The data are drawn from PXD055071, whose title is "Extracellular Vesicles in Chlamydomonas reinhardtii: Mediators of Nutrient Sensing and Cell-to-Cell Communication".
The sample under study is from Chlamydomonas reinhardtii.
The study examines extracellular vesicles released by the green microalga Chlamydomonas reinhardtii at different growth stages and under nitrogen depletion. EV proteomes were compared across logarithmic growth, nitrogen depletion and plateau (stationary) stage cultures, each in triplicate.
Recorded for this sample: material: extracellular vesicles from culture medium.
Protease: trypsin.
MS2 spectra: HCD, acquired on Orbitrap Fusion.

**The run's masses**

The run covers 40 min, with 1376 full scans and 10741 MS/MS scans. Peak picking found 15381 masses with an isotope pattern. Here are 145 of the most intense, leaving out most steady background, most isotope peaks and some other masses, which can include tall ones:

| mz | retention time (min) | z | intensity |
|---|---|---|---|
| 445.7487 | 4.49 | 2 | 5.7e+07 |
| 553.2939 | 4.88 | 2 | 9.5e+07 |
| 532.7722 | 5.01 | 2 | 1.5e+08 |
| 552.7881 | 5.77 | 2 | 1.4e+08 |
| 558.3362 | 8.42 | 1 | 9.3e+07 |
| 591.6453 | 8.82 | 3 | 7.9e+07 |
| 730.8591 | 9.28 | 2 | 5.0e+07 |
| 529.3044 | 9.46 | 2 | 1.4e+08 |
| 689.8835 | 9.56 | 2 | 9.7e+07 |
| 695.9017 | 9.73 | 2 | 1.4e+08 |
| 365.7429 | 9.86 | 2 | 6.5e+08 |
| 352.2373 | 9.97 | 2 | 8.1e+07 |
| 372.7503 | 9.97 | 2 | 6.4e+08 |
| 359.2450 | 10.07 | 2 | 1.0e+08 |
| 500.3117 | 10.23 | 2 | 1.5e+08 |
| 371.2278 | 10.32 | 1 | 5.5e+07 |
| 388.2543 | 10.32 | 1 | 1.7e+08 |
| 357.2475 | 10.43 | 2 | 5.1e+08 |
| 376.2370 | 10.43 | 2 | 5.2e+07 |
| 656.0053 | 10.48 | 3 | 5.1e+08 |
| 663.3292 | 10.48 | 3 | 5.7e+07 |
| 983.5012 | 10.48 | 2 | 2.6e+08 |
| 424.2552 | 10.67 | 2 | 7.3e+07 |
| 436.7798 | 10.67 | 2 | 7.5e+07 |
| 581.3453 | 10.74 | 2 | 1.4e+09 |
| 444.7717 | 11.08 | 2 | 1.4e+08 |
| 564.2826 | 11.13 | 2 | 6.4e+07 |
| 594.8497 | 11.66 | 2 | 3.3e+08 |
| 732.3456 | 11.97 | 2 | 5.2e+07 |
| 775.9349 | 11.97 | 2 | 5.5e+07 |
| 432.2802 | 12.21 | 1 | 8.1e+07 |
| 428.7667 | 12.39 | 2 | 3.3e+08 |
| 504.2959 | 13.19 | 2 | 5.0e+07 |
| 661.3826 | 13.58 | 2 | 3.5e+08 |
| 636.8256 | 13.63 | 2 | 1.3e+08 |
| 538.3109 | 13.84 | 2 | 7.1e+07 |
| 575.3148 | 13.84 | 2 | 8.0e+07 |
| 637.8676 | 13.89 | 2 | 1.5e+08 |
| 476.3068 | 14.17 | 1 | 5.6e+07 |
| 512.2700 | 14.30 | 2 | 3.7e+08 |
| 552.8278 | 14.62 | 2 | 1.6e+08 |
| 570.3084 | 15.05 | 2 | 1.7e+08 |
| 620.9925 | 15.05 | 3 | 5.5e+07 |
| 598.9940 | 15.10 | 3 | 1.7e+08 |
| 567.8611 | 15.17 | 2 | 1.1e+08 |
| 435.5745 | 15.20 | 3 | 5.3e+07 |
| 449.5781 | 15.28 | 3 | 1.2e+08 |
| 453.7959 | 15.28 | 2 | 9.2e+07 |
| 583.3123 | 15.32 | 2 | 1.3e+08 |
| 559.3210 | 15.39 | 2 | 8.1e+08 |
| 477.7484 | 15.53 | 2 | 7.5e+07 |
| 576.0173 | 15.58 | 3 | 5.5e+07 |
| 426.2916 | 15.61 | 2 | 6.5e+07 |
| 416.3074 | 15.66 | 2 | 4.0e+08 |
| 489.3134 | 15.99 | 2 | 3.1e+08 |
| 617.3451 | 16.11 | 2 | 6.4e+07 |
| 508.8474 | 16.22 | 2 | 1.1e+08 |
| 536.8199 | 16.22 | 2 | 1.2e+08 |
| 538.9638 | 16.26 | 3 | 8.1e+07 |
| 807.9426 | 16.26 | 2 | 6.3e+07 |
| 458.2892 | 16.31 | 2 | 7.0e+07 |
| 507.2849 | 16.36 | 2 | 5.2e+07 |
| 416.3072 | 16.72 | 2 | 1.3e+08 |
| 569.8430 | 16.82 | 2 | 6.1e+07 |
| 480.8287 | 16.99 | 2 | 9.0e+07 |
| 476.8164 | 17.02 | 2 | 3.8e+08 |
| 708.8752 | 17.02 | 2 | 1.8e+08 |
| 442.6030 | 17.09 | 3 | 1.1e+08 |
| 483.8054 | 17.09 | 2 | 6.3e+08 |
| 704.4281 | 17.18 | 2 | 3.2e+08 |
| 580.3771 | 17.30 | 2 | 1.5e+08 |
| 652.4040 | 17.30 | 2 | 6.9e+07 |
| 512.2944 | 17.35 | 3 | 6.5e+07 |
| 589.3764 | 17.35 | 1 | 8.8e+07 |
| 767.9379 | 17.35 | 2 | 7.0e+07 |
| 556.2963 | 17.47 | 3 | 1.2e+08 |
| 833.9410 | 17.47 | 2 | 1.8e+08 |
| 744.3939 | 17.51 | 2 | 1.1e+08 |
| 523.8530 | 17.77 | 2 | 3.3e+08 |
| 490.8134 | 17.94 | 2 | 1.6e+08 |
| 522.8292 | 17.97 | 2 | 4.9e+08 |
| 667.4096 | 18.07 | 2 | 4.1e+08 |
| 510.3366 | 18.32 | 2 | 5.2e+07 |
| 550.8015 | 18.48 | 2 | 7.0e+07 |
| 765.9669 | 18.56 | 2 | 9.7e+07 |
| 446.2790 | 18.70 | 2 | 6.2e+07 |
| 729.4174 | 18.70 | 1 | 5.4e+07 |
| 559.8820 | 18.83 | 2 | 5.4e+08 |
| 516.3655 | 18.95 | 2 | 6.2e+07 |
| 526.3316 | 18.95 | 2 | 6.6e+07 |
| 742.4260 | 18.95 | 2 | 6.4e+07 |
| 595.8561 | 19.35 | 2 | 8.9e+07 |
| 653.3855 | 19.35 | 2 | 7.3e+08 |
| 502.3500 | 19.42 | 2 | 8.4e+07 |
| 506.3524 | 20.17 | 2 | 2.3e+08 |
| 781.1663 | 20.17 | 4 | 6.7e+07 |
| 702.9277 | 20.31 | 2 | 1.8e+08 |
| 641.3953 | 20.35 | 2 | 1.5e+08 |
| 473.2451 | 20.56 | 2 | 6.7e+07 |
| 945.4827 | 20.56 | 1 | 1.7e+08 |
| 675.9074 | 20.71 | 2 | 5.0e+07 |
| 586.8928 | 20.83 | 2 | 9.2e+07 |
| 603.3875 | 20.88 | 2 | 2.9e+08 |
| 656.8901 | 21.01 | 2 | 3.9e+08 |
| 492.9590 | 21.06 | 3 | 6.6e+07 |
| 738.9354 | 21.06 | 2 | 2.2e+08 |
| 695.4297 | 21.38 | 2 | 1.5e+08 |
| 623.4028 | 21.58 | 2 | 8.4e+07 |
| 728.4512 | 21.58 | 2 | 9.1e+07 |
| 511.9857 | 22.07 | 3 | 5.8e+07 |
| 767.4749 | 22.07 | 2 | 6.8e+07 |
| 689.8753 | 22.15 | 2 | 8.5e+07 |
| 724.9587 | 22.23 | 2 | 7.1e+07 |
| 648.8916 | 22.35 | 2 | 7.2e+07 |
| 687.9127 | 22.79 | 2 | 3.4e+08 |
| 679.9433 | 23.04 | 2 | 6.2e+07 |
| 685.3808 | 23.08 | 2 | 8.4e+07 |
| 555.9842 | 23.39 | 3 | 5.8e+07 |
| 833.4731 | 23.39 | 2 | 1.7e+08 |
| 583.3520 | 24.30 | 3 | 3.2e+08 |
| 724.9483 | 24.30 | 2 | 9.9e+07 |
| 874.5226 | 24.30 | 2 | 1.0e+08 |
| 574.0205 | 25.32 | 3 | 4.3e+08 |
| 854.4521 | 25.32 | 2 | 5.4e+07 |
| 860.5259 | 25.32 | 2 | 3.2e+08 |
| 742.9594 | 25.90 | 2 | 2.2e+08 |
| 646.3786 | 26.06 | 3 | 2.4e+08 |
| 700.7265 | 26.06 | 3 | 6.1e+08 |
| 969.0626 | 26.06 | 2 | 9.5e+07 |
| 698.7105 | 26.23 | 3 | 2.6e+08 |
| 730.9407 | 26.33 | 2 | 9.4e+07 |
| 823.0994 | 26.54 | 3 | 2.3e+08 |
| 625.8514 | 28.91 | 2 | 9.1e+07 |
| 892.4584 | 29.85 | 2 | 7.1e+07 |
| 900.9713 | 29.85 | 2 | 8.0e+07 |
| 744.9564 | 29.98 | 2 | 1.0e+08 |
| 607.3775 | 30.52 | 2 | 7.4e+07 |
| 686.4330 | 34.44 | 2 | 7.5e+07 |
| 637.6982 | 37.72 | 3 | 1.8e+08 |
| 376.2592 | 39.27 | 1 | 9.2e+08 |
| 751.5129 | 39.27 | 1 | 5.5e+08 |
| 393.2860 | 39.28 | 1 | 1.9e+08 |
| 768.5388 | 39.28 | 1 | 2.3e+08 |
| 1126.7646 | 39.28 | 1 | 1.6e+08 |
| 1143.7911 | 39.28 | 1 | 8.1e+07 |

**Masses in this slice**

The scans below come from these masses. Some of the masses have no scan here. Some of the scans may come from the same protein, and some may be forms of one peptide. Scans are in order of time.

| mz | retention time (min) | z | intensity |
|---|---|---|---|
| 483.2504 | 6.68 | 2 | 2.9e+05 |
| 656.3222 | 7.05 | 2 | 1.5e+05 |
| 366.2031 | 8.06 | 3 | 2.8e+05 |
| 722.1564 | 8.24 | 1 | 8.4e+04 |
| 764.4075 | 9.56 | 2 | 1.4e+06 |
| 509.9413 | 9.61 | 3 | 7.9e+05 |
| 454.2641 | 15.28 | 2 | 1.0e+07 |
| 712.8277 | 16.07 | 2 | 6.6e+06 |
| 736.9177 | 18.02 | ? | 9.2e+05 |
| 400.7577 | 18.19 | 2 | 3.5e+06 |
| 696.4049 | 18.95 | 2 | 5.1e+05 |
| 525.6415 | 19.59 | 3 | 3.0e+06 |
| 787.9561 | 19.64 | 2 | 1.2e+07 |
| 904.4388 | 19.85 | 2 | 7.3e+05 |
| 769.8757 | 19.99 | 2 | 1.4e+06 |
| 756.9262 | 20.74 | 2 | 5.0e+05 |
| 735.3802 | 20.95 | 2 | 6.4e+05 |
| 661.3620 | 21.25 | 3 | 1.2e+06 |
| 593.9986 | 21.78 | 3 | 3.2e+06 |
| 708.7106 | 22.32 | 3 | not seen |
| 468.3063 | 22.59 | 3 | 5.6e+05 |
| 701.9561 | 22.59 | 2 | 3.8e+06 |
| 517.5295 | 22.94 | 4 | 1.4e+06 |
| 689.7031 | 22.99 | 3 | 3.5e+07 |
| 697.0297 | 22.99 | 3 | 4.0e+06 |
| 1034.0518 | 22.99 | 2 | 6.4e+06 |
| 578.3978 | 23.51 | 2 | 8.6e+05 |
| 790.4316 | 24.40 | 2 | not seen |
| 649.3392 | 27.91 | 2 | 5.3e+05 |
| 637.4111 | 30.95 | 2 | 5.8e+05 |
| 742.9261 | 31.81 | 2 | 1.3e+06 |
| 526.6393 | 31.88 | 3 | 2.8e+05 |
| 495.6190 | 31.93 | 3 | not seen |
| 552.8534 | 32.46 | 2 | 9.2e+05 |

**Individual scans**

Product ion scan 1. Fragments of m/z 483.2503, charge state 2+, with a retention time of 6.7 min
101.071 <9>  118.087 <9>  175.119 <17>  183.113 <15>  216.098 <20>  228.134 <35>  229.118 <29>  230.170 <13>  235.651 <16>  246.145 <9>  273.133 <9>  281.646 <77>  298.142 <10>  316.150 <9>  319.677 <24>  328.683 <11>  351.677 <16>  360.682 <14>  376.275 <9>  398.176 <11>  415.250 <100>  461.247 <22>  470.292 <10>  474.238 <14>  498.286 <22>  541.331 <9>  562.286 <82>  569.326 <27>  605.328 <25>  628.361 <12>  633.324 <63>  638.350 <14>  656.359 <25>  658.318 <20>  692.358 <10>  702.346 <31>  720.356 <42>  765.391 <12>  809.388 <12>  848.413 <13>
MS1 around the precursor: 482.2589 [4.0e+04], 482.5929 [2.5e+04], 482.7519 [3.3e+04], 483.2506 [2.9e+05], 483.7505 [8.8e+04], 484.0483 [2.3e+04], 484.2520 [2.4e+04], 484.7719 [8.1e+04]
Shortlist:
  (+229.16)-GQM(+15.99)ASQV - probable, 85%
Source protein: Secretory carrier-associated membrane protein (CHLRE_02g089900v5, A0A2K3E134)
Annotated peaks: 101.071: Q immonium; 118.087: y1; 216.098: int(SQ); 228.134: y2-H2O; 229.118: y2-NH3; 230.170: intact tag; 246.145: y2; 316.150: y3-NH3; 415.250: b2; 498.286: b3-CH4SO; 562.286: b3; 569.326: b4-CH4SO; 605.328: a4; 633.324: b4; 656.359: b5-CH4SO; 692.358: a5; 702.346: b5-H2O; 720.356: b5; 848.413: b6

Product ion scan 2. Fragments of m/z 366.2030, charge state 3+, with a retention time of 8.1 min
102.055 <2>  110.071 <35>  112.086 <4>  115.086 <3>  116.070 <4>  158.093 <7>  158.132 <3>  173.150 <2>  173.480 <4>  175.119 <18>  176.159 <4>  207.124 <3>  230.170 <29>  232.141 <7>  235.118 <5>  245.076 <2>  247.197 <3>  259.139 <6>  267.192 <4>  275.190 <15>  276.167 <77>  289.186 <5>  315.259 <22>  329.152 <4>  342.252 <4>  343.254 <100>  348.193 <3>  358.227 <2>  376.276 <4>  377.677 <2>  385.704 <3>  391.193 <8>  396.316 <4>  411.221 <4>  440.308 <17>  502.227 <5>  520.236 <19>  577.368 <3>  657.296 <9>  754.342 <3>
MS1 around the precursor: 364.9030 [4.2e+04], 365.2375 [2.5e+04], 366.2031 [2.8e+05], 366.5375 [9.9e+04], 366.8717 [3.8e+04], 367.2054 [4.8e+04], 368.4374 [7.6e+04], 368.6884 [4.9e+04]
Shortlist:
  (+229.16)-LPHEDTR - secure, 99%
Source protein: R-SNARE protein, VAMP71-family (CHLRE_06g278172v5, A0A2K3DP36)
Annotated peaks: 102.055: E immonium; 110.071: H immonium; 112.086: R-NH3 immonium; 158.093: y1-NH3; 175.119: y1; 207.124: int(PH-CO); 230.170: intact tag; 235.118: int(PH); 245.076: int(ED); 259.139: y2-NH3; 276.167: y2; 289.186: b3(2+); 315.259: a1; 329.152: y5(2+); 343.254: b1; 377.677: y6(2+); 391.193: y3; 411.221: b5(2+); 440.308: b2; 502.227: y4-H2O; 520.236: y4; 577.368: b3; 657.296: y5; 754.342: y6

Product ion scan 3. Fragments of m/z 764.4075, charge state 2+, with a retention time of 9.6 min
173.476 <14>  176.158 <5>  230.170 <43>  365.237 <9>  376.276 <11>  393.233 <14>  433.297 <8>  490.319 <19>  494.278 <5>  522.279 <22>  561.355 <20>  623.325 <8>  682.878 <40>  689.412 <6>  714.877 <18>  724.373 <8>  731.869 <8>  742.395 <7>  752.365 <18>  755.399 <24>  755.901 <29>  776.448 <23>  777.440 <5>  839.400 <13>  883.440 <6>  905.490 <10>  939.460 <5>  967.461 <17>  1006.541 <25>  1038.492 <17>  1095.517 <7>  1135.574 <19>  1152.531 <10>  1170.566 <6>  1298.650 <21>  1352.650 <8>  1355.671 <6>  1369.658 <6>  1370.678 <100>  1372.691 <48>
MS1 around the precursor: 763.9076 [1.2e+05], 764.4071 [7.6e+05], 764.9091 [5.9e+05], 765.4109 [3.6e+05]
Shortlist:
  (+229.16)-YETESQAGGK(+229.16) - secure, 99%
Source protein: SM/Sec1-family protein (CHLRE_11g467699v5, A0A2K3D7R4)
Annotated peaks: 230.170: intact tag; 365.237: a1; 376.276: y1; 393.233: b1; 433.297: y2; 490.319: y3; 494.278: a2; 522.279: b2; 561.355: y4; 623.325: b3; 689.412: y5; 724.373: a4; 752.365: b4; 755.399: parent-H2O(2+); 755.901: parent-NH3(2+); 776.448: y6; 839.400: b5; 905.490: y7; 939.460: a6; 967.461: b6; 1006.541: y8; 1038.492: b7; 1095.517: b8; 1135.574: y9; 1152.531: b9

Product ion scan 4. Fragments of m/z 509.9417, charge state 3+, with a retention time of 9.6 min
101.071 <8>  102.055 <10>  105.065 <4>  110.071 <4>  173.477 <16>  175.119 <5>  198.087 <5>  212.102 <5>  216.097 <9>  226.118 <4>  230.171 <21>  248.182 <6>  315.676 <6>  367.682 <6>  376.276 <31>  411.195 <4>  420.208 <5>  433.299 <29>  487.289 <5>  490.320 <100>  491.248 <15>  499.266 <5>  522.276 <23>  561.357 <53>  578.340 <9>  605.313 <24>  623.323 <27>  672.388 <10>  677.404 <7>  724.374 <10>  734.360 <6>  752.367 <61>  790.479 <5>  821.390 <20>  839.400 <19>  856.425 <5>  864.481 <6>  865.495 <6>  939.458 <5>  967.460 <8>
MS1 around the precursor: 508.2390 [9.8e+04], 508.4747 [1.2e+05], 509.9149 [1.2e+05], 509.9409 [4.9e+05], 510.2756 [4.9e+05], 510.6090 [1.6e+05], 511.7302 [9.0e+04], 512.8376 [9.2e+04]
Same neutral mass as scan 3, in a different charge state and at about the same time. Shared peaks include scan 3's b3, b4, b5, b6, y1, y2, y3 and y4.
Shortlist:
  (+229.16)-YETESQAGGK(+229.16) - secure, 99%
Source protein: SM/Sec1-family protein (CHLRE_11g467699v5, A0A2K3D7R4)
Annotated peaks: 101.071: Q immonium; 102.055: E immonium; 198.087: int(SQ-H2O); 216.097: int(SQ); 230.171: intact tag; 376.276: y1; 433.299: y2; 490.320: y3; 522.276: b2; 561.357: y4; 605.313: b3-H2O; 623.323: b3; 672.388: y5-NH3; 724.374: a4; 734.360: b4-H2O; 752.367: b4; 821.390: b5-H2O; 839.400: b5; 939.458: a6; 967.460: b6

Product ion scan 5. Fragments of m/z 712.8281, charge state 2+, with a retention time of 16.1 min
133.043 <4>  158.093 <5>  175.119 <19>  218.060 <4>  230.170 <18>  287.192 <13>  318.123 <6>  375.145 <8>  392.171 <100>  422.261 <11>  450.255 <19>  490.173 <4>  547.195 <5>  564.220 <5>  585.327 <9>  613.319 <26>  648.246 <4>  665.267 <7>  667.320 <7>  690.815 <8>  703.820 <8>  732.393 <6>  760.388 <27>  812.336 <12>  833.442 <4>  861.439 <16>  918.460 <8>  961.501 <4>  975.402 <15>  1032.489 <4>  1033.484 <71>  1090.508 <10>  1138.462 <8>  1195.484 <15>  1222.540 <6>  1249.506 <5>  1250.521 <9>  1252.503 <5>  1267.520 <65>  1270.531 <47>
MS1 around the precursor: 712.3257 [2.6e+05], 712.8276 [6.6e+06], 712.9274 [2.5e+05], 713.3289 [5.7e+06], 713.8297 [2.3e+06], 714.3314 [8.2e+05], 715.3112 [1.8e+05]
Shortlist:
  (+229.16)-GYYFTGDGC(+57.02)R - secure, 99%
Source protein: Acetyl-coenzyme A synthetase (CHLRE_07g353450v5, A8JFR9)
Annotated peaks: 133.043: C(cam) immonium; 158.093: y1-NH3; 175.119: y1; 218.060: int(GC(+57.02)); 230.170: intact tag; 287.192: b1; 318.123: y2-NH3; 375.145: y3-NH3; 392.171: y3; 422.261: a2; 450.255: b2; 490.173: y4-NH3; 547.195: y5-NH3; 564.220: y5; 585.327: a3; 613.319: b3; 648.246: y6-NH3; 665.267: y6; 703.820: parent-H2O(2+); 732.393: a4; 760.388: b4; 812.336: y7; 833.442: a5; 861.439: b5; 918.460: b6; 975.402: y8; 1033.484: b7; 1090.508: b8; 1138.462: y9

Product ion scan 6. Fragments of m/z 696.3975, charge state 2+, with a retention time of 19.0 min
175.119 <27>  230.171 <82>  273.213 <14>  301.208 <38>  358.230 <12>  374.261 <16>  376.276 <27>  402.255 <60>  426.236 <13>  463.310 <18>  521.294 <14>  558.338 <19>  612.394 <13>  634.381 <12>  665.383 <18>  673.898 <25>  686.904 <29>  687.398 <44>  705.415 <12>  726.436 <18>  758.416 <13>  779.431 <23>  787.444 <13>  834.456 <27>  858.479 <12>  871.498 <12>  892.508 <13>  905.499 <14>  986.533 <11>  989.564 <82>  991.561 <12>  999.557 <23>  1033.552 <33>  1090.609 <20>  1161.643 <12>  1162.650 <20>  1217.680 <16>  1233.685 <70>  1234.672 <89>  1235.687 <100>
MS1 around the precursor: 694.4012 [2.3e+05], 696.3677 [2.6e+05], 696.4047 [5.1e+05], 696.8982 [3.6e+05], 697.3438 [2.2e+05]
Shortlist:
  (+229.16)-YQLAEAQIAR - secure, 99%
Source protein: 60S ribosomal export protein NMD3 (CHLRE_15g640250v5, A0A2K3CWM0)
Annotated peaks: 175.119: y1; 230.171: intact tag; 521.294: b2; 558.338: y5; 634.381: b3; 687.398: parent-H2O(2+); 705.415: b4; 758.416: y7; 834.456: b5; 871.498: y8; 905.499: b6; 999.557: y9; 1033.552: b7; 1217.680: b9

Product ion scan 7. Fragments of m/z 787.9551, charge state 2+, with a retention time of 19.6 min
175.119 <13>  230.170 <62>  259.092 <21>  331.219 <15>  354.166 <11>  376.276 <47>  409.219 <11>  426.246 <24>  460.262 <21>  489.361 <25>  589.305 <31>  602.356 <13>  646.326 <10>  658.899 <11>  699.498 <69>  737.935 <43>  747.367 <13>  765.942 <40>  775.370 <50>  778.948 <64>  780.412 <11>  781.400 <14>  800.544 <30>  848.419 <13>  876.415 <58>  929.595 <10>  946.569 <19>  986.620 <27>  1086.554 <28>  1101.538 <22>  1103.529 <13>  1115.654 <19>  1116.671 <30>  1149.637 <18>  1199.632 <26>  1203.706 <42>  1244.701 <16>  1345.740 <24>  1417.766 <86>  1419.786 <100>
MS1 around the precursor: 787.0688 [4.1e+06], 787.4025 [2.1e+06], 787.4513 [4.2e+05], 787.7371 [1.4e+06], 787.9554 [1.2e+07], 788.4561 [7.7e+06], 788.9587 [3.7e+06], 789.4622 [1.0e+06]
Shortlist:
  (+229.16)-TEEGETPLLK(+229.16) - secure, 99%
Source protein: Uncharacterized protein (CHLRE_17g735350v5, A0A2K3CRC2)
Annotated peaks: 230.170: intact tag; 259.092: int(EE); 331.219: b1; 376.276: y1; 460.262: b2; 489.361: y2; 589.305: b3; 646.326: b4; 699.498: y4; 775.370: b5; 778.948: parent-H2O(2+); 800.544: y5; 848.419: a6; 876.415: b6; 929.595: y6; 986.620: y7; 1086.554: b8; 1115.654: y8; 1199.632: b9; 1244.701: y9

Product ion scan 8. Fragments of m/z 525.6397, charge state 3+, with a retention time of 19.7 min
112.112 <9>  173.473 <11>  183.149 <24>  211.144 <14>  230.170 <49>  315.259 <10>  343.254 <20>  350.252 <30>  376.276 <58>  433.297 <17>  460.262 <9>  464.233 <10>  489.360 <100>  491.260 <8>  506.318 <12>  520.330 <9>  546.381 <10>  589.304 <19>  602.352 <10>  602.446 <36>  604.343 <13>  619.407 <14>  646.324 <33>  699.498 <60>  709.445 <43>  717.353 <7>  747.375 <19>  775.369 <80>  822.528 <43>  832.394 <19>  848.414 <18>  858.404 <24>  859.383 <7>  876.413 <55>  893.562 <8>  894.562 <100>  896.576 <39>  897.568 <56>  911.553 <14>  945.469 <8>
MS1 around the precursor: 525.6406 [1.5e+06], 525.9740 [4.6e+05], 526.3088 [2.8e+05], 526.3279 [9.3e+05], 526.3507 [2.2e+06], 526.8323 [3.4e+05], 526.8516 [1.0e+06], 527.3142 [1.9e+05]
Same neutral mass as scan 7, in a different charge state and at about the same time. Shared peaks include that scan's b2, b3, b4, b5, b6, y1, y2 and y4.
Shortlist:
  (+229.16)-TEEGETPLLK(+229.16) - secure, 99%
Source protein: Uncharacterized protein (CHLRE_17g735350v5, A0A2K3CRC2)
Annotated peaks: 183.149: int(PL-CO); 211.144: int(PL); 230.170: intact tag; 350.252: y4(2+); 376.276: y1; 460.262: b2; 489.360: y2; 589.304: b3; 602.446: y3; 646.324: b4; 699.498: y4; 747.375: a5; 775.369: b5; 858.404: b6-H2O; 876.413: b6

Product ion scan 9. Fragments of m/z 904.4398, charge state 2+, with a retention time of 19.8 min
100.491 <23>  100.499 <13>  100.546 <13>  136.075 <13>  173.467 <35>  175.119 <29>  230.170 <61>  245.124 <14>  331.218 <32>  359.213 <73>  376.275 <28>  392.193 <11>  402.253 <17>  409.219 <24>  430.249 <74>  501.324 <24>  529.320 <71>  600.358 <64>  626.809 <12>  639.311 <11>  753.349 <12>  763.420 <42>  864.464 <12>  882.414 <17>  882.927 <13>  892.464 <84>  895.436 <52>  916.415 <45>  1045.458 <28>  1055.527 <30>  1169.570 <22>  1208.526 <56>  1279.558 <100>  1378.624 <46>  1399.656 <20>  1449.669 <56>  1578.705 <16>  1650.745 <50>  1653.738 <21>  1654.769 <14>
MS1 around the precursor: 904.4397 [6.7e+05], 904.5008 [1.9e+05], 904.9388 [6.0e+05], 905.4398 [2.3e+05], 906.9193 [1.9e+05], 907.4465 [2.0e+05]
Shortlist:
  (+229.16)-EAVAYEYNTEFSR - secure, 99%
Source protein: R-SNARE protein, VAMP71-family (CHLRE_06g278172v5, A0A2K3DP36)
Annotated peaks: 136.075: Y immonium; 175.119: y1; 230.170: intact tag; 245.124: y2-NH3; 331.218: a1; 359.213: b1; 392.193: y3-NH3; 402.253: a2; 409.219: y3; 430.249: b2; 501.324: a3; 529.320: b3; 600.358: b4; 639.311: y5; 753.349: y6; 763.420: b5; 864.464: a6; 892.464: b6; 895.436: parent-H2O(2+); 916.415: y7; 1045.458: y8; 1055.527: b7; 1169.570: b8; 1208.526: y9; 1279.558: y10; 1378.624: y11; 1399.656: b10; 1449.669: y12

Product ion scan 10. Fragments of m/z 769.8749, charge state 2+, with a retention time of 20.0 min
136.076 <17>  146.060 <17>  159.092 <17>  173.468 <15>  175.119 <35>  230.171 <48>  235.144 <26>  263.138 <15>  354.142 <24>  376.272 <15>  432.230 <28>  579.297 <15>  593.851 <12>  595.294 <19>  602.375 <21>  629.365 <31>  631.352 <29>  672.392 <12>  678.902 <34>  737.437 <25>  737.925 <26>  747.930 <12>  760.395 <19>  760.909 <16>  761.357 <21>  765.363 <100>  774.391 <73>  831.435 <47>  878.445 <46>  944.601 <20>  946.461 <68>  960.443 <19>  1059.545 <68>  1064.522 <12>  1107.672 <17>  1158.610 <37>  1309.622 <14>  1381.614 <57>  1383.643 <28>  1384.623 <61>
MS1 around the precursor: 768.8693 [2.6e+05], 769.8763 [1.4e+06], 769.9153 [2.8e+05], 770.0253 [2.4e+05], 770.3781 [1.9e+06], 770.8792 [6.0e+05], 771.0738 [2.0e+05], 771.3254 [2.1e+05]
Shortlist:
  (+229.16)-GYEADIWNGER - secure, 99%
Source protein: Uncharacterized protein (CHLRE_14g616650v5, A0A2K3CXM7)
Annotated peaks: 136.076: Y immonium; 159.092: W immonium; 175.119: y1; 230.171: intact tag; 579.297: b3; 761.357: parent-NH3(2+); 765.363: b5; 774.391: y6; 878.445: b6; 960.443: y8; 1064.522: b7

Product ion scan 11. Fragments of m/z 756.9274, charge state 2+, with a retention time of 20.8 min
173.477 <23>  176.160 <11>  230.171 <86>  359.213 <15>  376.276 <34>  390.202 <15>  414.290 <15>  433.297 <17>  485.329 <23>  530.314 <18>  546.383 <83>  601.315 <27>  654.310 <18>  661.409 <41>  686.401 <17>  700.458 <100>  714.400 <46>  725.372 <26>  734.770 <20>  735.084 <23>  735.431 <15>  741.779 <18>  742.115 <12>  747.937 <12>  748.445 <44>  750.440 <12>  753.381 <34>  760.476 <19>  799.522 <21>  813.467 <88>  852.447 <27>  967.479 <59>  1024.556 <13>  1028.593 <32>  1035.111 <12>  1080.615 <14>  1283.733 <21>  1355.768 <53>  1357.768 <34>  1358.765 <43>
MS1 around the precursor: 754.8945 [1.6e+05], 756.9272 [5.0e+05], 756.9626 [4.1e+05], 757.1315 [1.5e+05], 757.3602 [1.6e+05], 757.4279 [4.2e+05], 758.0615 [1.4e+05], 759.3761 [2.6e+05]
Shortlist:
  (+229.16)-C(+57.02)YTVVN(+0.98)GLK(+229.16) - secure, 98%
Source protein: Low-CO2 inducible protein LCIB (LciB, Q75NZ2)
Annotated peaks: 230.171: intact tag; 376.276: y1; 390.202: b1; 546.383: y3; 654.310: b3; 661.409: y4; 753.381: b4; 760.476: y5; 852.447: b5; 967.479: b6

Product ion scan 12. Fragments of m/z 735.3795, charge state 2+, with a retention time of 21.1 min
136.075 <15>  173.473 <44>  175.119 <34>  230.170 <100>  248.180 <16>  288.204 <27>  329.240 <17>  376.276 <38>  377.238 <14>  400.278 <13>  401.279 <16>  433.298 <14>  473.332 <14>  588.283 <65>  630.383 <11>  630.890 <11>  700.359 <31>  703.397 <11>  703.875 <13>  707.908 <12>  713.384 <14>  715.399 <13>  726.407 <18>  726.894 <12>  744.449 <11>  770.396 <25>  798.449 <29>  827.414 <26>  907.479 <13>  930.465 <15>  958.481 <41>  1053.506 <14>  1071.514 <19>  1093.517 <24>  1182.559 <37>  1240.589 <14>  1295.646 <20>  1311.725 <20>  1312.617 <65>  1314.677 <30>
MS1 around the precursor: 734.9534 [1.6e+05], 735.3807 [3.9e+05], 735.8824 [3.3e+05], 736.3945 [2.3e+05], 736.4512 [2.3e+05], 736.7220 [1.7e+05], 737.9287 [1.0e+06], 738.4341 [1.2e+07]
Shortlist:
  (+229.16)-FYTEGPEELR - secure, 99%
Source protein: Uncharacterized protein (CHLRE_16g662800v5, A0A2K3CTM4)
Annotated peaks: 136.075: Y immonium; 175.119: y1; 230.170: intact tag; 288.204: y2; 377.238: b1; 700.359: y6; 770.396: b4; 827.414: b5; 930.465: y8; 1053.506: b7; 1093.517: y9; 1182.559: b8; 1295.646: b9

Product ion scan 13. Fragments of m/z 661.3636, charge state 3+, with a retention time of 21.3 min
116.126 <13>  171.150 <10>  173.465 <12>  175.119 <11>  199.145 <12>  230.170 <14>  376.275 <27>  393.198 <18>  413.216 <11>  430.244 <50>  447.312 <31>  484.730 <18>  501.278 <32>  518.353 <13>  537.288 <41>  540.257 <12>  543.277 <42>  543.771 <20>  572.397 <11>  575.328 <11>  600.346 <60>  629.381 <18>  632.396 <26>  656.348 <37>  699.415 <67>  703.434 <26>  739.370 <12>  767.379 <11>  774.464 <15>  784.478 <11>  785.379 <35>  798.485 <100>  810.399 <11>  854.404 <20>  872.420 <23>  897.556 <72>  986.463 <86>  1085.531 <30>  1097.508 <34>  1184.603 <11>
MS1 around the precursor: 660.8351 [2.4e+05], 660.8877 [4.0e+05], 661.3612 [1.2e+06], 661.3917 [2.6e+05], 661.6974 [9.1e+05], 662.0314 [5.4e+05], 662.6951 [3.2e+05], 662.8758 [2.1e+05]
Shortlist:
  (+229.16)-EAPEESNVVVVVAPASR - secure, 99%
Source protein: 5'-nucleotidase (CHLRE_03g180450v5, A0A2K3DXP6)
Annotated peaks: 171.150: int(VV-CO); 175.119: y1; 199.145: int(VV); 230.170: intact tag; 413.216: y4-NH3; 501.278: y5; 600.346: y6; 656.348: b4; 699.415: y7; 767.379: b5-H2O; 798.485: y8; 854.404: b6-H2O; 872.420: b6; 897.556: y9; 986.463: b7; 1085.531: b8; 1184.603: b9

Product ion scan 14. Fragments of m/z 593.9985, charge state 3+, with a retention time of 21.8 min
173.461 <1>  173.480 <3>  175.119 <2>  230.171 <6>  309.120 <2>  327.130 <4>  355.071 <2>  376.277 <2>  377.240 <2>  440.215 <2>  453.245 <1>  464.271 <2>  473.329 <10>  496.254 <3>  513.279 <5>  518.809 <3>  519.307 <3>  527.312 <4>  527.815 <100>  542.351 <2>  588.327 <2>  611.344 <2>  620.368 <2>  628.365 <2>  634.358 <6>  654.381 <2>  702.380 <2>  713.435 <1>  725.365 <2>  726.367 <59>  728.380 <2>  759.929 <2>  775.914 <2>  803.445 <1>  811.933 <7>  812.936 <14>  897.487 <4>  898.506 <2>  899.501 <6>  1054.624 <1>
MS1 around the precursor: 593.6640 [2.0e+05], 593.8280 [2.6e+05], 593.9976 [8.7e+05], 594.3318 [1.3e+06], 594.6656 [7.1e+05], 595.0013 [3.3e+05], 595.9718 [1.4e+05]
Shortlist:
  (+229.16)-FSFDPSK(+229.16)PPGSR - secure, 99%
Source protein: 5'-nucleotidase (CHLRE_03g180450v5, A0A2K3DXP6)
Annotated peaks: 175.119: y1; 230.171: intact tag; 377.240: b1; 464.271: b2; 496.254: y5-NH3; 513.279: y5; 518.809: y8-H2O(2+); 519.307: y8-NH3(2+); 527.815: y8(2+); 542.351: int(PSK(+229.16)); 588.327: parent-NH3(3+); 611.344: b3; 634.358: b7(2+); 702.380: y11(2+); 726.367: b4; 759.929: b10(2+); 803.445: b11(2+); 1054.624: y8

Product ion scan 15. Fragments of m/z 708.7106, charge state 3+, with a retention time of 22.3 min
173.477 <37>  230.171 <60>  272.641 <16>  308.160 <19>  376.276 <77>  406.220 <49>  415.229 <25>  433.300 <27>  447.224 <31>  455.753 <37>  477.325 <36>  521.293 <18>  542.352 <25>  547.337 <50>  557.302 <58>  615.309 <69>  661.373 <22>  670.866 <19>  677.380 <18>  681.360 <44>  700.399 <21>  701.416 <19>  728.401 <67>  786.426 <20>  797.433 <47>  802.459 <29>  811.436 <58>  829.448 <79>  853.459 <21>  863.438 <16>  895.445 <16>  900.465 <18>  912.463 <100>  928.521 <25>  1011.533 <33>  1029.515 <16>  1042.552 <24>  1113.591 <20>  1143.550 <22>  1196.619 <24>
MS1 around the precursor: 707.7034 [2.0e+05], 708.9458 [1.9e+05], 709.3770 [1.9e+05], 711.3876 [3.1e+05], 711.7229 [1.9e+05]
Shortlist: no peptide assigned

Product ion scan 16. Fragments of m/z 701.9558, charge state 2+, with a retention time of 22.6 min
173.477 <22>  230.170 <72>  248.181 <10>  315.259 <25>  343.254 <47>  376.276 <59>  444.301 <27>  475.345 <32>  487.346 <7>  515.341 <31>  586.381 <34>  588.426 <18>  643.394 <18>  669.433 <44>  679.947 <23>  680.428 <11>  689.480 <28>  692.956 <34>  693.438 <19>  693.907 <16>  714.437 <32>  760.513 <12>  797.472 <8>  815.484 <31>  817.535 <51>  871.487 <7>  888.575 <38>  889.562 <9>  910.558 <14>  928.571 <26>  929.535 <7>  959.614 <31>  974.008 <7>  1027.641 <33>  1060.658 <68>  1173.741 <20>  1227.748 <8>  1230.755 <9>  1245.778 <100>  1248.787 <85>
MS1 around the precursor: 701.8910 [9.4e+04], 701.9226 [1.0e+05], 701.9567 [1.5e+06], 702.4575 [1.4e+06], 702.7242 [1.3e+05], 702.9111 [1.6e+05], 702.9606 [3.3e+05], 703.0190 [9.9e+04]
Shortlist:
  (+229.16)-LTAAGATIVK(+229.16) - secure, 99%
Source protein: Secretory carrier-associated membrane protein (CHLRE_02g089900v5, A0A2K3E134)
Annotated peaks: 230.170: intact tag; 315.259: a1; 343.254: b1; 376.276: y1; 444.301: b2; 475.345: y2; 487.346: a3; 515.341: b3; 586.381: b4; 588.426: y3; 643.394: b5; 689.480: y4; 692.956: parent-H2O(2+); 693.438: parent-NH3(2+); 714.437: b6; 760.513: y5; 797.472: b7-H2O; 815.484: b7; 817.535: y6; 888.575: y7; 910.558: b8-H2O; 928.571: b8; 959.614: y8; 1027.641: b9; 1060.658: y9

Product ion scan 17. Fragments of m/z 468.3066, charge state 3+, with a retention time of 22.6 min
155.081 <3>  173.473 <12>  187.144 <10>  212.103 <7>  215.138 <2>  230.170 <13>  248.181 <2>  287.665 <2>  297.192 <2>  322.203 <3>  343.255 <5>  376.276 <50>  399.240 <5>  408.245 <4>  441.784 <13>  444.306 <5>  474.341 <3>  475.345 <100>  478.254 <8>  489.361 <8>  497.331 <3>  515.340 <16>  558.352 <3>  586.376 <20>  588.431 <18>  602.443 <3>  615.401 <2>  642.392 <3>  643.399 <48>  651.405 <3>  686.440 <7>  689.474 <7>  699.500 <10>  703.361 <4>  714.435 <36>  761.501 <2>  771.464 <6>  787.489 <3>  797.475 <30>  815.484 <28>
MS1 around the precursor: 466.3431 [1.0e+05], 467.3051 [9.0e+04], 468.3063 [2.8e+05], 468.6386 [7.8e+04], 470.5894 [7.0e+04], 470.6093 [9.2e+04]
Same neutral mass as scan 16, in a different charge state and at about the same time. Shared peaks include scan 16's b4, b5, b6, b7, y1, y2, y3 and y4.
Shortlist:
  (+229.16)-LTAAGATIVK(+229.16) - secure, 99%
Source protein: Secretory carrier-associated membrane protein (CHLRE_02g089900v5, A0A2K3E134)
Annotated peaks: 187.144: int(TI-CO); 215.138: int(TI); 230.170: intact tag; 343.255: b1; 376.276: y1; 444.306: b2; 475.345: y2; 497.331: b3-H2O; 515.340: b3; 586.376: b4; 588.431: y3; 615.401: a5; 643.399: b5; 686.440: a6; 689.474: y4; 714.435: b6; 787.489: a7; 797.475: b7-H2O; 815.484: b7

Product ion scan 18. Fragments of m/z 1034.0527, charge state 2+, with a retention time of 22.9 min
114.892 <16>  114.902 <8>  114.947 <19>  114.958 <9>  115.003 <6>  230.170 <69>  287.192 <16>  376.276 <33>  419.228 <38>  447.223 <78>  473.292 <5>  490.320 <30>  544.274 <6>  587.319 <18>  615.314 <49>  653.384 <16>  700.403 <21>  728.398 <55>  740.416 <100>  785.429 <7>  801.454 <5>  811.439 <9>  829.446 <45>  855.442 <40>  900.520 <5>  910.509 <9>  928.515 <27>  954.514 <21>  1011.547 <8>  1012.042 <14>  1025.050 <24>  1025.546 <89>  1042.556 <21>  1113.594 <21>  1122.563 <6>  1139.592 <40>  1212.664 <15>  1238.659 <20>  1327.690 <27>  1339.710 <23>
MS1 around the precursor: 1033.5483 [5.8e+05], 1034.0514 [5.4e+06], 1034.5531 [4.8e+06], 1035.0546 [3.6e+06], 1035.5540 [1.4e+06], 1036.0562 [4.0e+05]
Shortlist:
  (+229.16)-GC(+57.02)PALTVNAVDSYNK(+229.16) - secure, 99%
Source protein: Calcium/calmodulin-dependent protein kinase II association-domain domain-containing protein (CHLRE_16g661850v5, A0A2K3CTK5)
Annotated peaks: 230.170: intact tag; 287.192: b1; 376.276: y1; 419.228: a2; 447.223: b2; 473.292: y2-NH3; 490.320: y2; 544.274: b3; 587.319: a4; 615.314: b4; 653.384: y3; 700.403: a5; 728.398: b5; 740.416: y4; 801.454: a6; 811.439: b6-H2O; 829.446: b6; 855.442: y5; 900.520: a7; 910.509: b7-H2O; 928.515: b7; 954.514: y6; 1025.050: parent-H2O(2+); 1025.546: y7; 1042.556: b8; 1113.594: b9; 1122.563: y8-NH3; 1139.592: y8; 1212.664: b10; 1238.659: y9; 1327.690: b11; 1339.710: y10

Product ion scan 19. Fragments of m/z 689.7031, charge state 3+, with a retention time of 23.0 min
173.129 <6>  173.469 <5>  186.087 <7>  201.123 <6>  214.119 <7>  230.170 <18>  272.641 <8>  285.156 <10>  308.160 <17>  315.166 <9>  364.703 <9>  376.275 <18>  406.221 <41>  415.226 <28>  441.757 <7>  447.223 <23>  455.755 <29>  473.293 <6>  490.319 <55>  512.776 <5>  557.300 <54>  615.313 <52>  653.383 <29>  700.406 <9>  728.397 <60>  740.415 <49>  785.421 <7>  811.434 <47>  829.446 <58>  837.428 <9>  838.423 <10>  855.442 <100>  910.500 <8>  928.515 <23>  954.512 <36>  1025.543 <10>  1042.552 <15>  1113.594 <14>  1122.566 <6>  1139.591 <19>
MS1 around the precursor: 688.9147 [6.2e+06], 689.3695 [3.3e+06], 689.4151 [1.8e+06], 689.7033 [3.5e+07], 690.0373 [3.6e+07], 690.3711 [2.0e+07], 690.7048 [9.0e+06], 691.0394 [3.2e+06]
Same neutral mass as scan 18, in a different charge state and at about the same time. The peaks in common include that scan's y1, y2, y3, y4, y5, y6, y7 and y8.
Shortlist:
  (+229.16)-GC(+57.02)PALTVNAVDSYNK(+229.16) - secure, 99%
Source protein: Calcium/calmodulin-dependent protein kinase II association-domain domain-containing protein (CHLRE_16g661850v5, A0A2K3CTK5)
Annotated peaks: 173.129: int(TV-CO); 186.087: int(NA); 201.123: int(TV); 214.119: int(VN); 230.170: intact tag; 285.156: int(VNA); 315.166: int(TVN); 376.275: y1; 447.223: b2; 473.293: y2-NH3; 490.319: y2; 615.313: b4; 653.383: y3; 700.406: a5; 728.397: b5; 740.415: y4; 811.434: b6-H2O; 829.446: b6; 837.428: y5-H2O; 838.423: y5-NH3; 855.442: y5; 910.500: b7-H2O; 928.515: b7; 954.512: y6; 1025.543: y7; 1042.552: b8; 1113.594: b9; 1122.566: y8-NH3; 1139.591: y8

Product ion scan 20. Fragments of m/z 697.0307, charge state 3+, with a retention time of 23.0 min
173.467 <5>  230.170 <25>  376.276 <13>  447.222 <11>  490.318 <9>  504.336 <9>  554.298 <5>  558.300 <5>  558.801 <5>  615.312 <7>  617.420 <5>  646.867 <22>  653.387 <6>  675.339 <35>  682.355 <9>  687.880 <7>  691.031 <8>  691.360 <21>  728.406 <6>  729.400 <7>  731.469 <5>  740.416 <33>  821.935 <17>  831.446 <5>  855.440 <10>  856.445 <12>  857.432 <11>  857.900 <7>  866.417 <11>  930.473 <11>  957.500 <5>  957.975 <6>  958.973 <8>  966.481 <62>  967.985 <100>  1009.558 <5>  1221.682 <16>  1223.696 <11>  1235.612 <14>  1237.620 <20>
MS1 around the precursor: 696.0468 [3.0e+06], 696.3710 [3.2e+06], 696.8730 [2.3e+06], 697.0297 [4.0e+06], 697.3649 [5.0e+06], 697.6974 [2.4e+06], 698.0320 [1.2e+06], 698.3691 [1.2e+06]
Compared with scan 18, this peptide measures about 21.98 Da heavier. Recurring here: that scan's b2, b4, b5, y1, y2, y3 and y4.
Shortlist:
  (+229.16)-GC(+57.02)PALTVNAVDSYNK(+229.16) with a sodium ion in place of a proton (+21.982 Da) (unlocalised) - probable, 90%
Source protein: Calcium/calmodulin-dependent protein kinase II association-domain domain-containing protein (CHLRE_16g661850v5, A0A2K3CTK5)
Annotated peaks: 230.170: intact tag; 376.276: y1; 447.222: b2; 490.318: y2; 615.312: b4; 653.387: y3; 691.031: parent-H2O(3+); 691.360: parent-NH3(3+); 728.406: b5; 740.416: y4; 821.935: y13(2+)

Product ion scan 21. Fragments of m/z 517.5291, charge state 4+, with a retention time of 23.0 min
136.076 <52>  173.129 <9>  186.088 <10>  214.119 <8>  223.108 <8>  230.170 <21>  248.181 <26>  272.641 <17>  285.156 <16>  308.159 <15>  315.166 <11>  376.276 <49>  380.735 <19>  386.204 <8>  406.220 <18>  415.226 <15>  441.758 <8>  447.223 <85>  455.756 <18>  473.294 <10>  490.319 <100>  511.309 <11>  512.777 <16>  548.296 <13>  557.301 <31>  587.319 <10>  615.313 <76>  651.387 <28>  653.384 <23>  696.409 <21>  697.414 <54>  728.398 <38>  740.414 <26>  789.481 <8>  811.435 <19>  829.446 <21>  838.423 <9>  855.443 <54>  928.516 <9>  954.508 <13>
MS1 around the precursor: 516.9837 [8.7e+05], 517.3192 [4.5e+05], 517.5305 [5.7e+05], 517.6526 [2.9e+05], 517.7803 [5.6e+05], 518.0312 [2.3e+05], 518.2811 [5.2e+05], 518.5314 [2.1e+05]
Same neutral mass as scan 19, in a different charge state and at about the same time. Shared peaks include scan 19's b6, b7, y1, y2, y3, y4, y5 and y6.
Shortlist:
  (+229.16)-GC(+57.02)PALTVNAVDSYNK(+229.16) - secure, 99%
Source protein: Calcium/calmodulin-dependent protein kinase II association-domain domain-containing protein (CHLRE_16g661850v5, A0A2K3CTK5)
Annotated peaks: 136.076: Y immonium; 186.088: int(NA); 214.119: int(VN); 230.170: intact tag; 285.156: int(VNA); 315.166: int(TVN); 376.276: y1; 386.204: int(TVNA); 447.223: b2; 473.294: y2-NH3; 490.319: y2; 587.319: a4; 615.313: b4; 653.384: y3; 728.398: b5; 740.414: y4; 811.435: b6-H2O; 829.446: b6; 838.423: y5-NH3; 855.443: y5; 928.516: b7; 954.508: y6

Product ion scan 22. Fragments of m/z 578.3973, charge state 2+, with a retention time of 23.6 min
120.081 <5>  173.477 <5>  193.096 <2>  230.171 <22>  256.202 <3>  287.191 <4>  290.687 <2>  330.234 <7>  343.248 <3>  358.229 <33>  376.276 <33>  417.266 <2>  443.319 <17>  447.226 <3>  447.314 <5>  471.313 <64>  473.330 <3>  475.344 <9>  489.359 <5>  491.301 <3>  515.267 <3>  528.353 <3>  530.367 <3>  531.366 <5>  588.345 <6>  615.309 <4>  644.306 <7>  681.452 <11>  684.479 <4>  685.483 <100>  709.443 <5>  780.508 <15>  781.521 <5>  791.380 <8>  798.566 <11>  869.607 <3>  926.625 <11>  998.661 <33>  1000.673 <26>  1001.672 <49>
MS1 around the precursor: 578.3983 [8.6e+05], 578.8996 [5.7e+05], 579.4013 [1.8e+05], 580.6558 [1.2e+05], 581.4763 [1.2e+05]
Shortlist:
  (+229.16)-GAIPLVK(+229.16) - probable, 95%
Source protein: UTP--glucose-1-phosphate uridylyltransferase (CHLRE_04g229700v5, A8ITF3)
Annotated peaks: 230.171: intact tag; 287.191: b1; 330.234: a2; 343.248: y4(2+); 358.229: b2; 376.276: y1; 443.319: a3; 471.313: b3; 475.344: y2; 681.452: b5; 685.483: y4; 798.566: y5; 869.607: y6

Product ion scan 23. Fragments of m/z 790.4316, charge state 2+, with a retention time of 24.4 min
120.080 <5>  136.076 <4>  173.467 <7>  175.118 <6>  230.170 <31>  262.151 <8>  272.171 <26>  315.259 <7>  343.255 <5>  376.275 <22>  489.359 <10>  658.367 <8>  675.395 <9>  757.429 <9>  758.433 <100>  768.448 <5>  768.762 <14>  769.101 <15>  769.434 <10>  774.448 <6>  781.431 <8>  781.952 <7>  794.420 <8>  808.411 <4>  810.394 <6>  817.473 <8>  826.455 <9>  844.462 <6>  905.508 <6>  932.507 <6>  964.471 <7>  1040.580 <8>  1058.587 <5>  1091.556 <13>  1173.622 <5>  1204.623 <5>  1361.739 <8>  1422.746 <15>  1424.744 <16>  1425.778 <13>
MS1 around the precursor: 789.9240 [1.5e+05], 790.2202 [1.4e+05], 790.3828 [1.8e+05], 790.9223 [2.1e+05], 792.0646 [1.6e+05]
Shortlist: no reliable match

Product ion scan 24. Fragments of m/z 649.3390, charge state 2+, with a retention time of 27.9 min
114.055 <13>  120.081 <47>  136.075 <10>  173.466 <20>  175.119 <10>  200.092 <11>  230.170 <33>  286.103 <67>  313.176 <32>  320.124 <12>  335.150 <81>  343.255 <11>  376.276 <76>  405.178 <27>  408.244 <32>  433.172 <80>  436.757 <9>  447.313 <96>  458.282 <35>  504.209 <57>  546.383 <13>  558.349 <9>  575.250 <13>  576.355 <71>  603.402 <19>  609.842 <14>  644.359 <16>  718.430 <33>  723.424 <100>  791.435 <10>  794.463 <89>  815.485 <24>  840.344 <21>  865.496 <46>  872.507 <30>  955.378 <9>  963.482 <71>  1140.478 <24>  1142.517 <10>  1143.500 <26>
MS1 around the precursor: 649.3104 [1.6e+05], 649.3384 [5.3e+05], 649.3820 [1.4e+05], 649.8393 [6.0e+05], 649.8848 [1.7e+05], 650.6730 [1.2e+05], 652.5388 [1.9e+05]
Shortlist:
  (+42.01)-AGDFAAFEAK(+229.16) - probable, 90%
Source protein: UTP--glucose-1-phosphate uridylyltransferase (CHLRE_04g229700v5, A8ITF3)
Annotated peaks: 114.055: b1; 120.081: F immonium; 230.170: intact tag; 286.103: b3; 320.124: int(GDF); 376.276: y1; 405.178: a4; 433.172: b4; 447.313: y2; 504.209: b5; 558.349: y3-H2O; 575.250: b6; 576.355: y3; 723.424: y4; 794.463: y5; 865.496: y6

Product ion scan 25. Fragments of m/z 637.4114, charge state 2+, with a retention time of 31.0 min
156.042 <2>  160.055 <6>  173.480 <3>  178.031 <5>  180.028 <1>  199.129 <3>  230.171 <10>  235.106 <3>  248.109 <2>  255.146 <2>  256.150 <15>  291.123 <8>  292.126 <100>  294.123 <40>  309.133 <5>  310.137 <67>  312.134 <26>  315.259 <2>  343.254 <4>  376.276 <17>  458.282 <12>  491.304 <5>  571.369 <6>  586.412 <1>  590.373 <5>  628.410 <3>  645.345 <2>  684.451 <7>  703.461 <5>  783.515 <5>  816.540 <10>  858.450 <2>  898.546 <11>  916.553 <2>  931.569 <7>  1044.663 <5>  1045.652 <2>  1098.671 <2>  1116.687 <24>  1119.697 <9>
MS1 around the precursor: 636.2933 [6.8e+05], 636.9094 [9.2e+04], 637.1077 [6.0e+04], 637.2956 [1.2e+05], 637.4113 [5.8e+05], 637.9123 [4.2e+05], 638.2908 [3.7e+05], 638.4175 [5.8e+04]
Shortlist:
  (+229.16)-LDLLVDK(+229.16) - secure, 99%
Source protein: R-SNARE protein, VAMP71-family (CHLRE_06g278172v5, A0A2K3DP36)
Annotated peaks: 230.171: intact tag; 315.259: a1; 343.254: b1; 376.276: y1; 458.282: b2; 491.304: y2; 571.369: b3; 590.373: y3; 628.410: parent-H2O(2+); 684.451: b4; 703.461: y4; 783.515: b5; 816.540: y5; 898.546: b6; 931.569: y6

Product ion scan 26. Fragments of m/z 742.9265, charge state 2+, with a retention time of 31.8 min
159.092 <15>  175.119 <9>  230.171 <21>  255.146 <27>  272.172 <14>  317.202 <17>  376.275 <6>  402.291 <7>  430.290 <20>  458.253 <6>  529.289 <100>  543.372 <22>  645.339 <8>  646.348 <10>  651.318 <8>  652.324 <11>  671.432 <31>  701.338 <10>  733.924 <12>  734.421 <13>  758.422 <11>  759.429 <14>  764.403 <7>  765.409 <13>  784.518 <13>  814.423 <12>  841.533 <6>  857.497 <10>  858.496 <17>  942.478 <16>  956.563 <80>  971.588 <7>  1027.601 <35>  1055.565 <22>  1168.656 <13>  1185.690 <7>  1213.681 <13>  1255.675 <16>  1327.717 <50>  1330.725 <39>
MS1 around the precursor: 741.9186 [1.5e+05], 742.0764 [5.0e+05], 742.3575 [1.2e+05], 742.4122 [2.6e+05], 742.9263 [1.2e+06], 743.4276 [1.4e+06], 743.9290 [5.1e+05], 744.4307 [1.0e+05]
Shortlist:
  (+229.16)-SLLQLGDAWPR - secure, 99%
Source protein: Acetyl-coenzyme A synthetase (CHLRE_07g353450v5, A8JFR9)
Annotated peaks: 159.092: W immonium; 175.119: y1; 230.171: intact tag; 255.146: y2-NH3; 272.172: y2; 317.202: b1; 402.291: a2; 430.290: b2; 458.253: y3; 529.289: y4; 543.372: b3; 671.432: b4; 701.338: y6; 733.924: parent-H2O(2+); 734.421: parent-NH3(2+); 784.518: b5; 814.423: y7; 841.533: b6; 942.478: y8; 956.563: b7; 1027.601: b8; 1055.565: y9; 1168.656: y10; 1185.690: a9; 1213.681: b9

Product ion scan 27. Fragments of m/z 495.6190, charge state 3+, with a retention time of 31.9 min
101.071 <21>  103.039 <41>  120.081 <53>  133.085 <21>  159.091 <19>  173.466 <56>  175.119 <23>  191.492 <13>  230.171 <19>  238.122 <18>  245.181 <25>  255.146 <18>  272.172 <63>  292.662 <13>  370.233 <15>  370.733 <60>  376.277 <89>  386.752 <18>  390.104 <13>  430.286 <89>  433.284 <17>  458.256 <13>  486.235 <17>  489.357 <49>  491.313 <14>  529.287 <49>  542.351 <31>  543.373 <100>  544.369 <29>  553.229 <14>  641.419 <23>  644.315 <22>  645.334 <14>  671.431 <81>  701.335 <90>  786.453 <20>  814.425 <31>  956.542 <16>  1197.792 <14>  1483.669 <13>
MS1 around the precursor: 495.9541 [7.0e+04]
The same neutral mass as scan 26, at another charge and at about the same time. Recurring here: scan 26's b3, b4, y1, y2, y3, y4, y6 and y7.
Shortlist:
  (+229.16)-SLLQLGDAWPR - secure, 99%
Source protein: Acetyl-coenzyme A synthetase (CHLRE_07g353450v5, A8JFR9)
Annotated peaks: 101.071: Q immonium; 159.091: W immonium; 175.119: y1; 230.171: intact tag; 255.146: y2-NH3; 272.172: y2; 430.286: b2; 458.256: y3; 529.287: y4; 543.373: b3; 644.315: y5; 671.431: b4; 701.335: y6; 814.425: y7

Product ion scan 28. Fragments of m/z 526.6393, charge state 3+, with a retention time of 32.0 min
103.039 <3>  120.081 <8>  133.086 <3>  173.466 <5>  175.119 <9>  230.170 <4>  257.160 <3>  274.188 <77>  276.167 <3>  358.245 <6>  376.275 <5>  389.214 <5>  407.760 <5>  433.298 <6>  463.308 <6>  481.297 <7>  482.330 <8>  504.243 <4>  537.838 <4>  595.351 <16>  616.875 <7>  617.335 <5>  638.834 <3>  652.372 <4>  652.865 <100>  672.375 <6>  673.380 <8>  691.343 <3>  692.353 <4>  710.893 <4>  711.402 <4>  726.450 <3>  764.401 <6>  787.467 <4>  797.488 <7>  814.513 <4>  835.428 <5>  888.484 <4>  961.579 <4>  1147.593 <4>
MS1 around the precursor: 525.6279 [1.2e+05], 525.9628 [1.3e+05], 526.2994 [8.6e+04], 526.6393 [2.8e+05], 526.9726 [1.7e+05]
Shortlist:
  (+229.16)-RIPFAFLDDVR - secure, 99%
Source protein: R-SNARE protein, VAMP71-family (CHLRE_06g278172v5, A0A2K3DP36)
Annotated peaks: 120.081: F immonium; 175.119: y1; 230.170: intact tag; 257.160: y2-NH3; 274.188: y2; 389.214: y3; 407.760: b5(2+); 481.297: b6(2+); 482.330: b2-NH3; 504.243: y4; 537.838: b7(2+); 595.351: b8(2+); 617.335: y5; 652.865: b9(2+); 691.343: int(PFAFLD); 726.450: b4-NH3; 764.401: y6; 797.488: b5-NH3; 814.513: b5; 835.428: y7; 961.579: b6

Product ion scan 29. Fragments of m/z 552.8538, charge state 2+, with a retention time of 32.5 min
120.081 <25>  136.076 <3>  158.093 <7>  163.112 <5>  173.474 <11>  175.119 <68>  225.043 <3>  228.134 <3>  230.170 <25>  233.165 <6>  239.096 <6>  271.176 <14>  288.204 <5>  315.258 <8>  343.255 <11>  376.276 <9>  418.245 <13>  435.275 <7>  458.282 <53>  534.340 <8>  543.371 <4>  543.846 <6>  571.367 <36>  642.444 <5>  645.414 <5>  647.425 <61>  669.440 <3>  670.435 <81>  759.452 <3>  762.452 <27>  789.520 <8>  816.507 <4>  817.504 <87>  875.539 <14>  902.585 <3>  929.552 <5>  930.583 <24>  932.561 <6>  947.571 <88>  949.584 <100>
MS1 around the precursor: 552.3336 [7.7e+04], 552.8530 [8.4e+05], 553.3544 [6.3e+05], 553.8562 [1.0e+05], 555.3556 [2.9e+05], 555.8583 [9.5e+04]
Shortlist:
  (+229.16)-LDIVFIR - probable, 95%
Source protein: Nucleotide-diphospho-sugar transferase domain-containing protein (CHLRE_05g244400v5, A0A2K3DS87)
Annotated peaks: 120.081: F immonium; 158.093: y1-NH3; 175.119: y1; 230.170: intact tag; 271.176: y2-NH3; 288.204: y2; 315.258: a1; 343.255: b1; 418.245: y3-NH3; 435.275: y3; 458.282: b2; 534.340: y4; 543.371: a3; 543.846: parent-H2O(2+); 571.367: b3; 642.444: a4; 647.425: y5; 670.435: b4; 762.452: y6; 817.504: b5; 930.583: b6

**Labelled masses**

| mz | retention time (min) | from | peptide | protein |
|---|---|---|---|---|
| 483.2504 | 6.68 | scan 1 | (+229.16)-GQM(+15.99)ASQV | Secretory carrier-associated membrane protein (A0A2K3E134) |
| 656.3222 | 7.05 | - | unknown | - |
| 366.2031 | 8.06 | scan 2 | (+229.16)-LPHEDTR | R-SNARE protein, VAMP71-family (A0A2K3DP36) |
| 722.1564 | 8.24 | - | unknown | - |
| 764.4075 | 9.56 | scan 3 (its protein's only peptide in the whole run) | (+229.16)-YETESQAGGK(+229.16) | SM/Sec1-family protein (A0A2K3D7R4) (rests on one peptide) |
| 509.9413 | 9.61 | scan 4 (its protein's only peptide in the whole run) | (+229.16)-YETESQAGGK(+229.16) | SM/Sec1-family protein (A0A2K3D7R4) (rests on one peptide) |
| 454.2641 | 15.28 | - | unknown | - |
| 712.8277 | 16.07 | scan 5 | (+229.16)-GYYFTGDGC(+57.02)R | Acetyl-coenzyme A synthetase (A8JFR9) |
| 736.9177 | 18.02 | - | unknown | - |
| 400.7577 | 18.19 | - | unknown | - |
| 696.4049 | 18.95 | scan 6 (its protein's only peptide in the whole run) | (+229.16)-YQLAEAQIAR | 60S ribosomal export protein NMD3 (A0A2K3CWM0) (rests on one peptide) |
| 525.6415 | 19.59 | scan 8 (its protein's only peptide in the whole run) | (+229.16)-TEEGETPLLK(+229.16) | Uncharacterized protein (A0A2K3CRC2) (rests on one peptide) |
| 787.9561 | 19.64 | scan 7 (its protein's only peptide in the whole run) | (+229.16)-TEEGETPLLK(+229.16) | Uncharacterized protein (A0A2K3CRC2) (rests on one peptide) |
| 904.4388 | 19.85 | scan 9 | (+229.16)-EAVAYEYNTEFSR | R-SNARE protein, VAMP71-family (A0A2K3DP36) |
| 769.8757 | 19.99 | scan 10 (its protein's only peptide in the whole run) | (+229.16)-GYEADIWNGER | Uncharacterized protein (A0A2K3CXM7) (rests on one peptide) |
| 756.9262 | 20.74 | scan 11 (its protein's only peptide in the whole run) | (+229.16)-C(+57.02)YTVVN(+0.98)GLK(+229.16) | LciB (rests on one peptide) |
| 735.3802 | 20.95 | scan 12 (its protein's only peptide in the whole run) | (+229.16)-FYTEGPEELR | Uncharacterized protein (A0A2K3CTM4) (rests on one peptide) |
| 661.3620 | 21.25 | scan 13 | (+229.16)-EAPEESNVVVVVAPASR | 5'-nucleotidase (A0A2K3DXP6) |
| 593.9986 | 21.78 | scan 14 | (+229.16)-FSFDPSK(+229.16)PPGSR | 5'-nucleotidase (A0A2K3DXP6) |
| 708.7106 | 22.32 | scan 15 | unknown | - |
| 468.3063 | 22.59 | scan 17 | (+229.16)-LTAAGATIVK(+229.16) | Secretory carrier-associated membrane protein (A0A2K3E134) |
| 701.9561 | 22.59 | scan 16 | (+229.16)-LTAAGATIVK(+229.16) | Secretory carrier-associated membrane protein (A0A2K3E134) |
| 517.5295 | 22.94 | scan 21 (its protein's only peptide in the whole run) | (+229.16)-GC(+57.02)PALTVNAVDSYNK(+229.16) | Calcium/calmodulin-dependent protein kinase II association-domain domain-containing protein (A0A2K3CTK5) (rests on one peptide) |
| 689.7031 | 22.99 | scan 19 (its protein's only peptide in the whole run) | (+229.16)-GC(+57.02)PALTVNAVDSYNK(+229.16) | Calcium/calmodulin-dependent protein kinase II association-domain domain-containing protein (A0A2K3CTK5) (rests on one peptide) |
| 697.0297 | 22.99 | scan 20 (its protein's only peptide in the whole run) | (+229.16)-GC(+57.02)PALTVNAVDSYNK(+229.16) with a sodium ion in place of a proton (+21.982 Da) (unlocalised) | Calcium/calmodulin-dependent protein kinase II association-domain domain-containing protein (A0A2K3CTK5) (rests on one peptide) |
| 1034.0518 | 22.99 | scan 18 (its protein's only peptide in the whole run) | (+229.16)-GC(+57.02)PALTVNAVDSYNK(+229.16) | Calcium/calmodulin-dependent protein kinase II association-domain domain-containing protein (A0A2K3CTK5) (rests on one peptide) |
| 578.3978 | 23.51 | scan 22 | (+229.16)-GAIPLVK(+229.16) | UTP--glucose-1-phosphate uridylyltransferase (A8ITF3) |
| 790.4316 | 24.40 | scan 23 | unknown | - |
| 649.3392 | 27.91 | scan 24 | (+42.01)-AGDFAAFEAK(+229.16) | UTP--glucose-1-phosphate uridylyltransferase (A8ITF3) |
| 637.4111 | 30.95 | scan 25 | (+229.16)-LDLLVDK(+229.16) | R-SNARE protein, VAMP71-family (A0A2K3DP36) |
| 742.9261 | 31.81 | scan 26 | (+229.16)-SLLQLGDAWPR | Acetyl-coenzyme A synthetase (A8JFR9) |
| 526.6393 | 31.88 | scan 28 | (+229.16)-RIPFAFLDDVR | R-SNARE protein, VAMP71-family (A0A2K3DP36) |
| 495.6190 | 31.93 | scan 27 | (+229.16)-SLLQLGDAWPR | Acetyl-coenzyme A synthetase (A8JFR9) |
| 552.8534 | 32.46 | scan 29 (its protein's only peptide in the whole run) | (+229.16)-LDIVFIR | Nucleotide-diphospho-sugar transferase domain-containing protein (A0A2K3DS87) (rests on one peptide) |

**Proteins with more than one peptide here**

- Scans 1, 16 and 17: 2 peptides of Secretory carrier-associated membrane protein (CHLRE_02g089900v5, A0A2K3E134). These scans cover residues 132-141 and 336-342 of its 342 residues.
- Scans 2, 9, 25 and 28: 4 peptides of R-SNARE protein, VAMP71-family (CHLRE_06g278172v5, A0A2K3DP36). These scans cover residues 40-46, 77-87, 100-112 and 157-163 of its 219 residues.
- Scans 5, 26 and 27: 2 peptides of Acetyl-coenzyme A synthetase (CHLRE_07g353450v5, A8JFR9). These scans cover residues 380-390 and 514-523 of its 667 residues.
- Scans 13 and 14: 2 peptides of 5'-nucleotidase (CHLRE_03g180450v5, A0A2K3DXP6). These scans cover residues 45-61 and 470-481 of its 634 residues.
- Scans 22 and 24: 2 peptides of UTP--glucose-1-phosphate uridylyltransferase (CHLRE_04g229700v5, A8ITF3). These scans cover residues 2-11 and 391-397 of its 474 residues.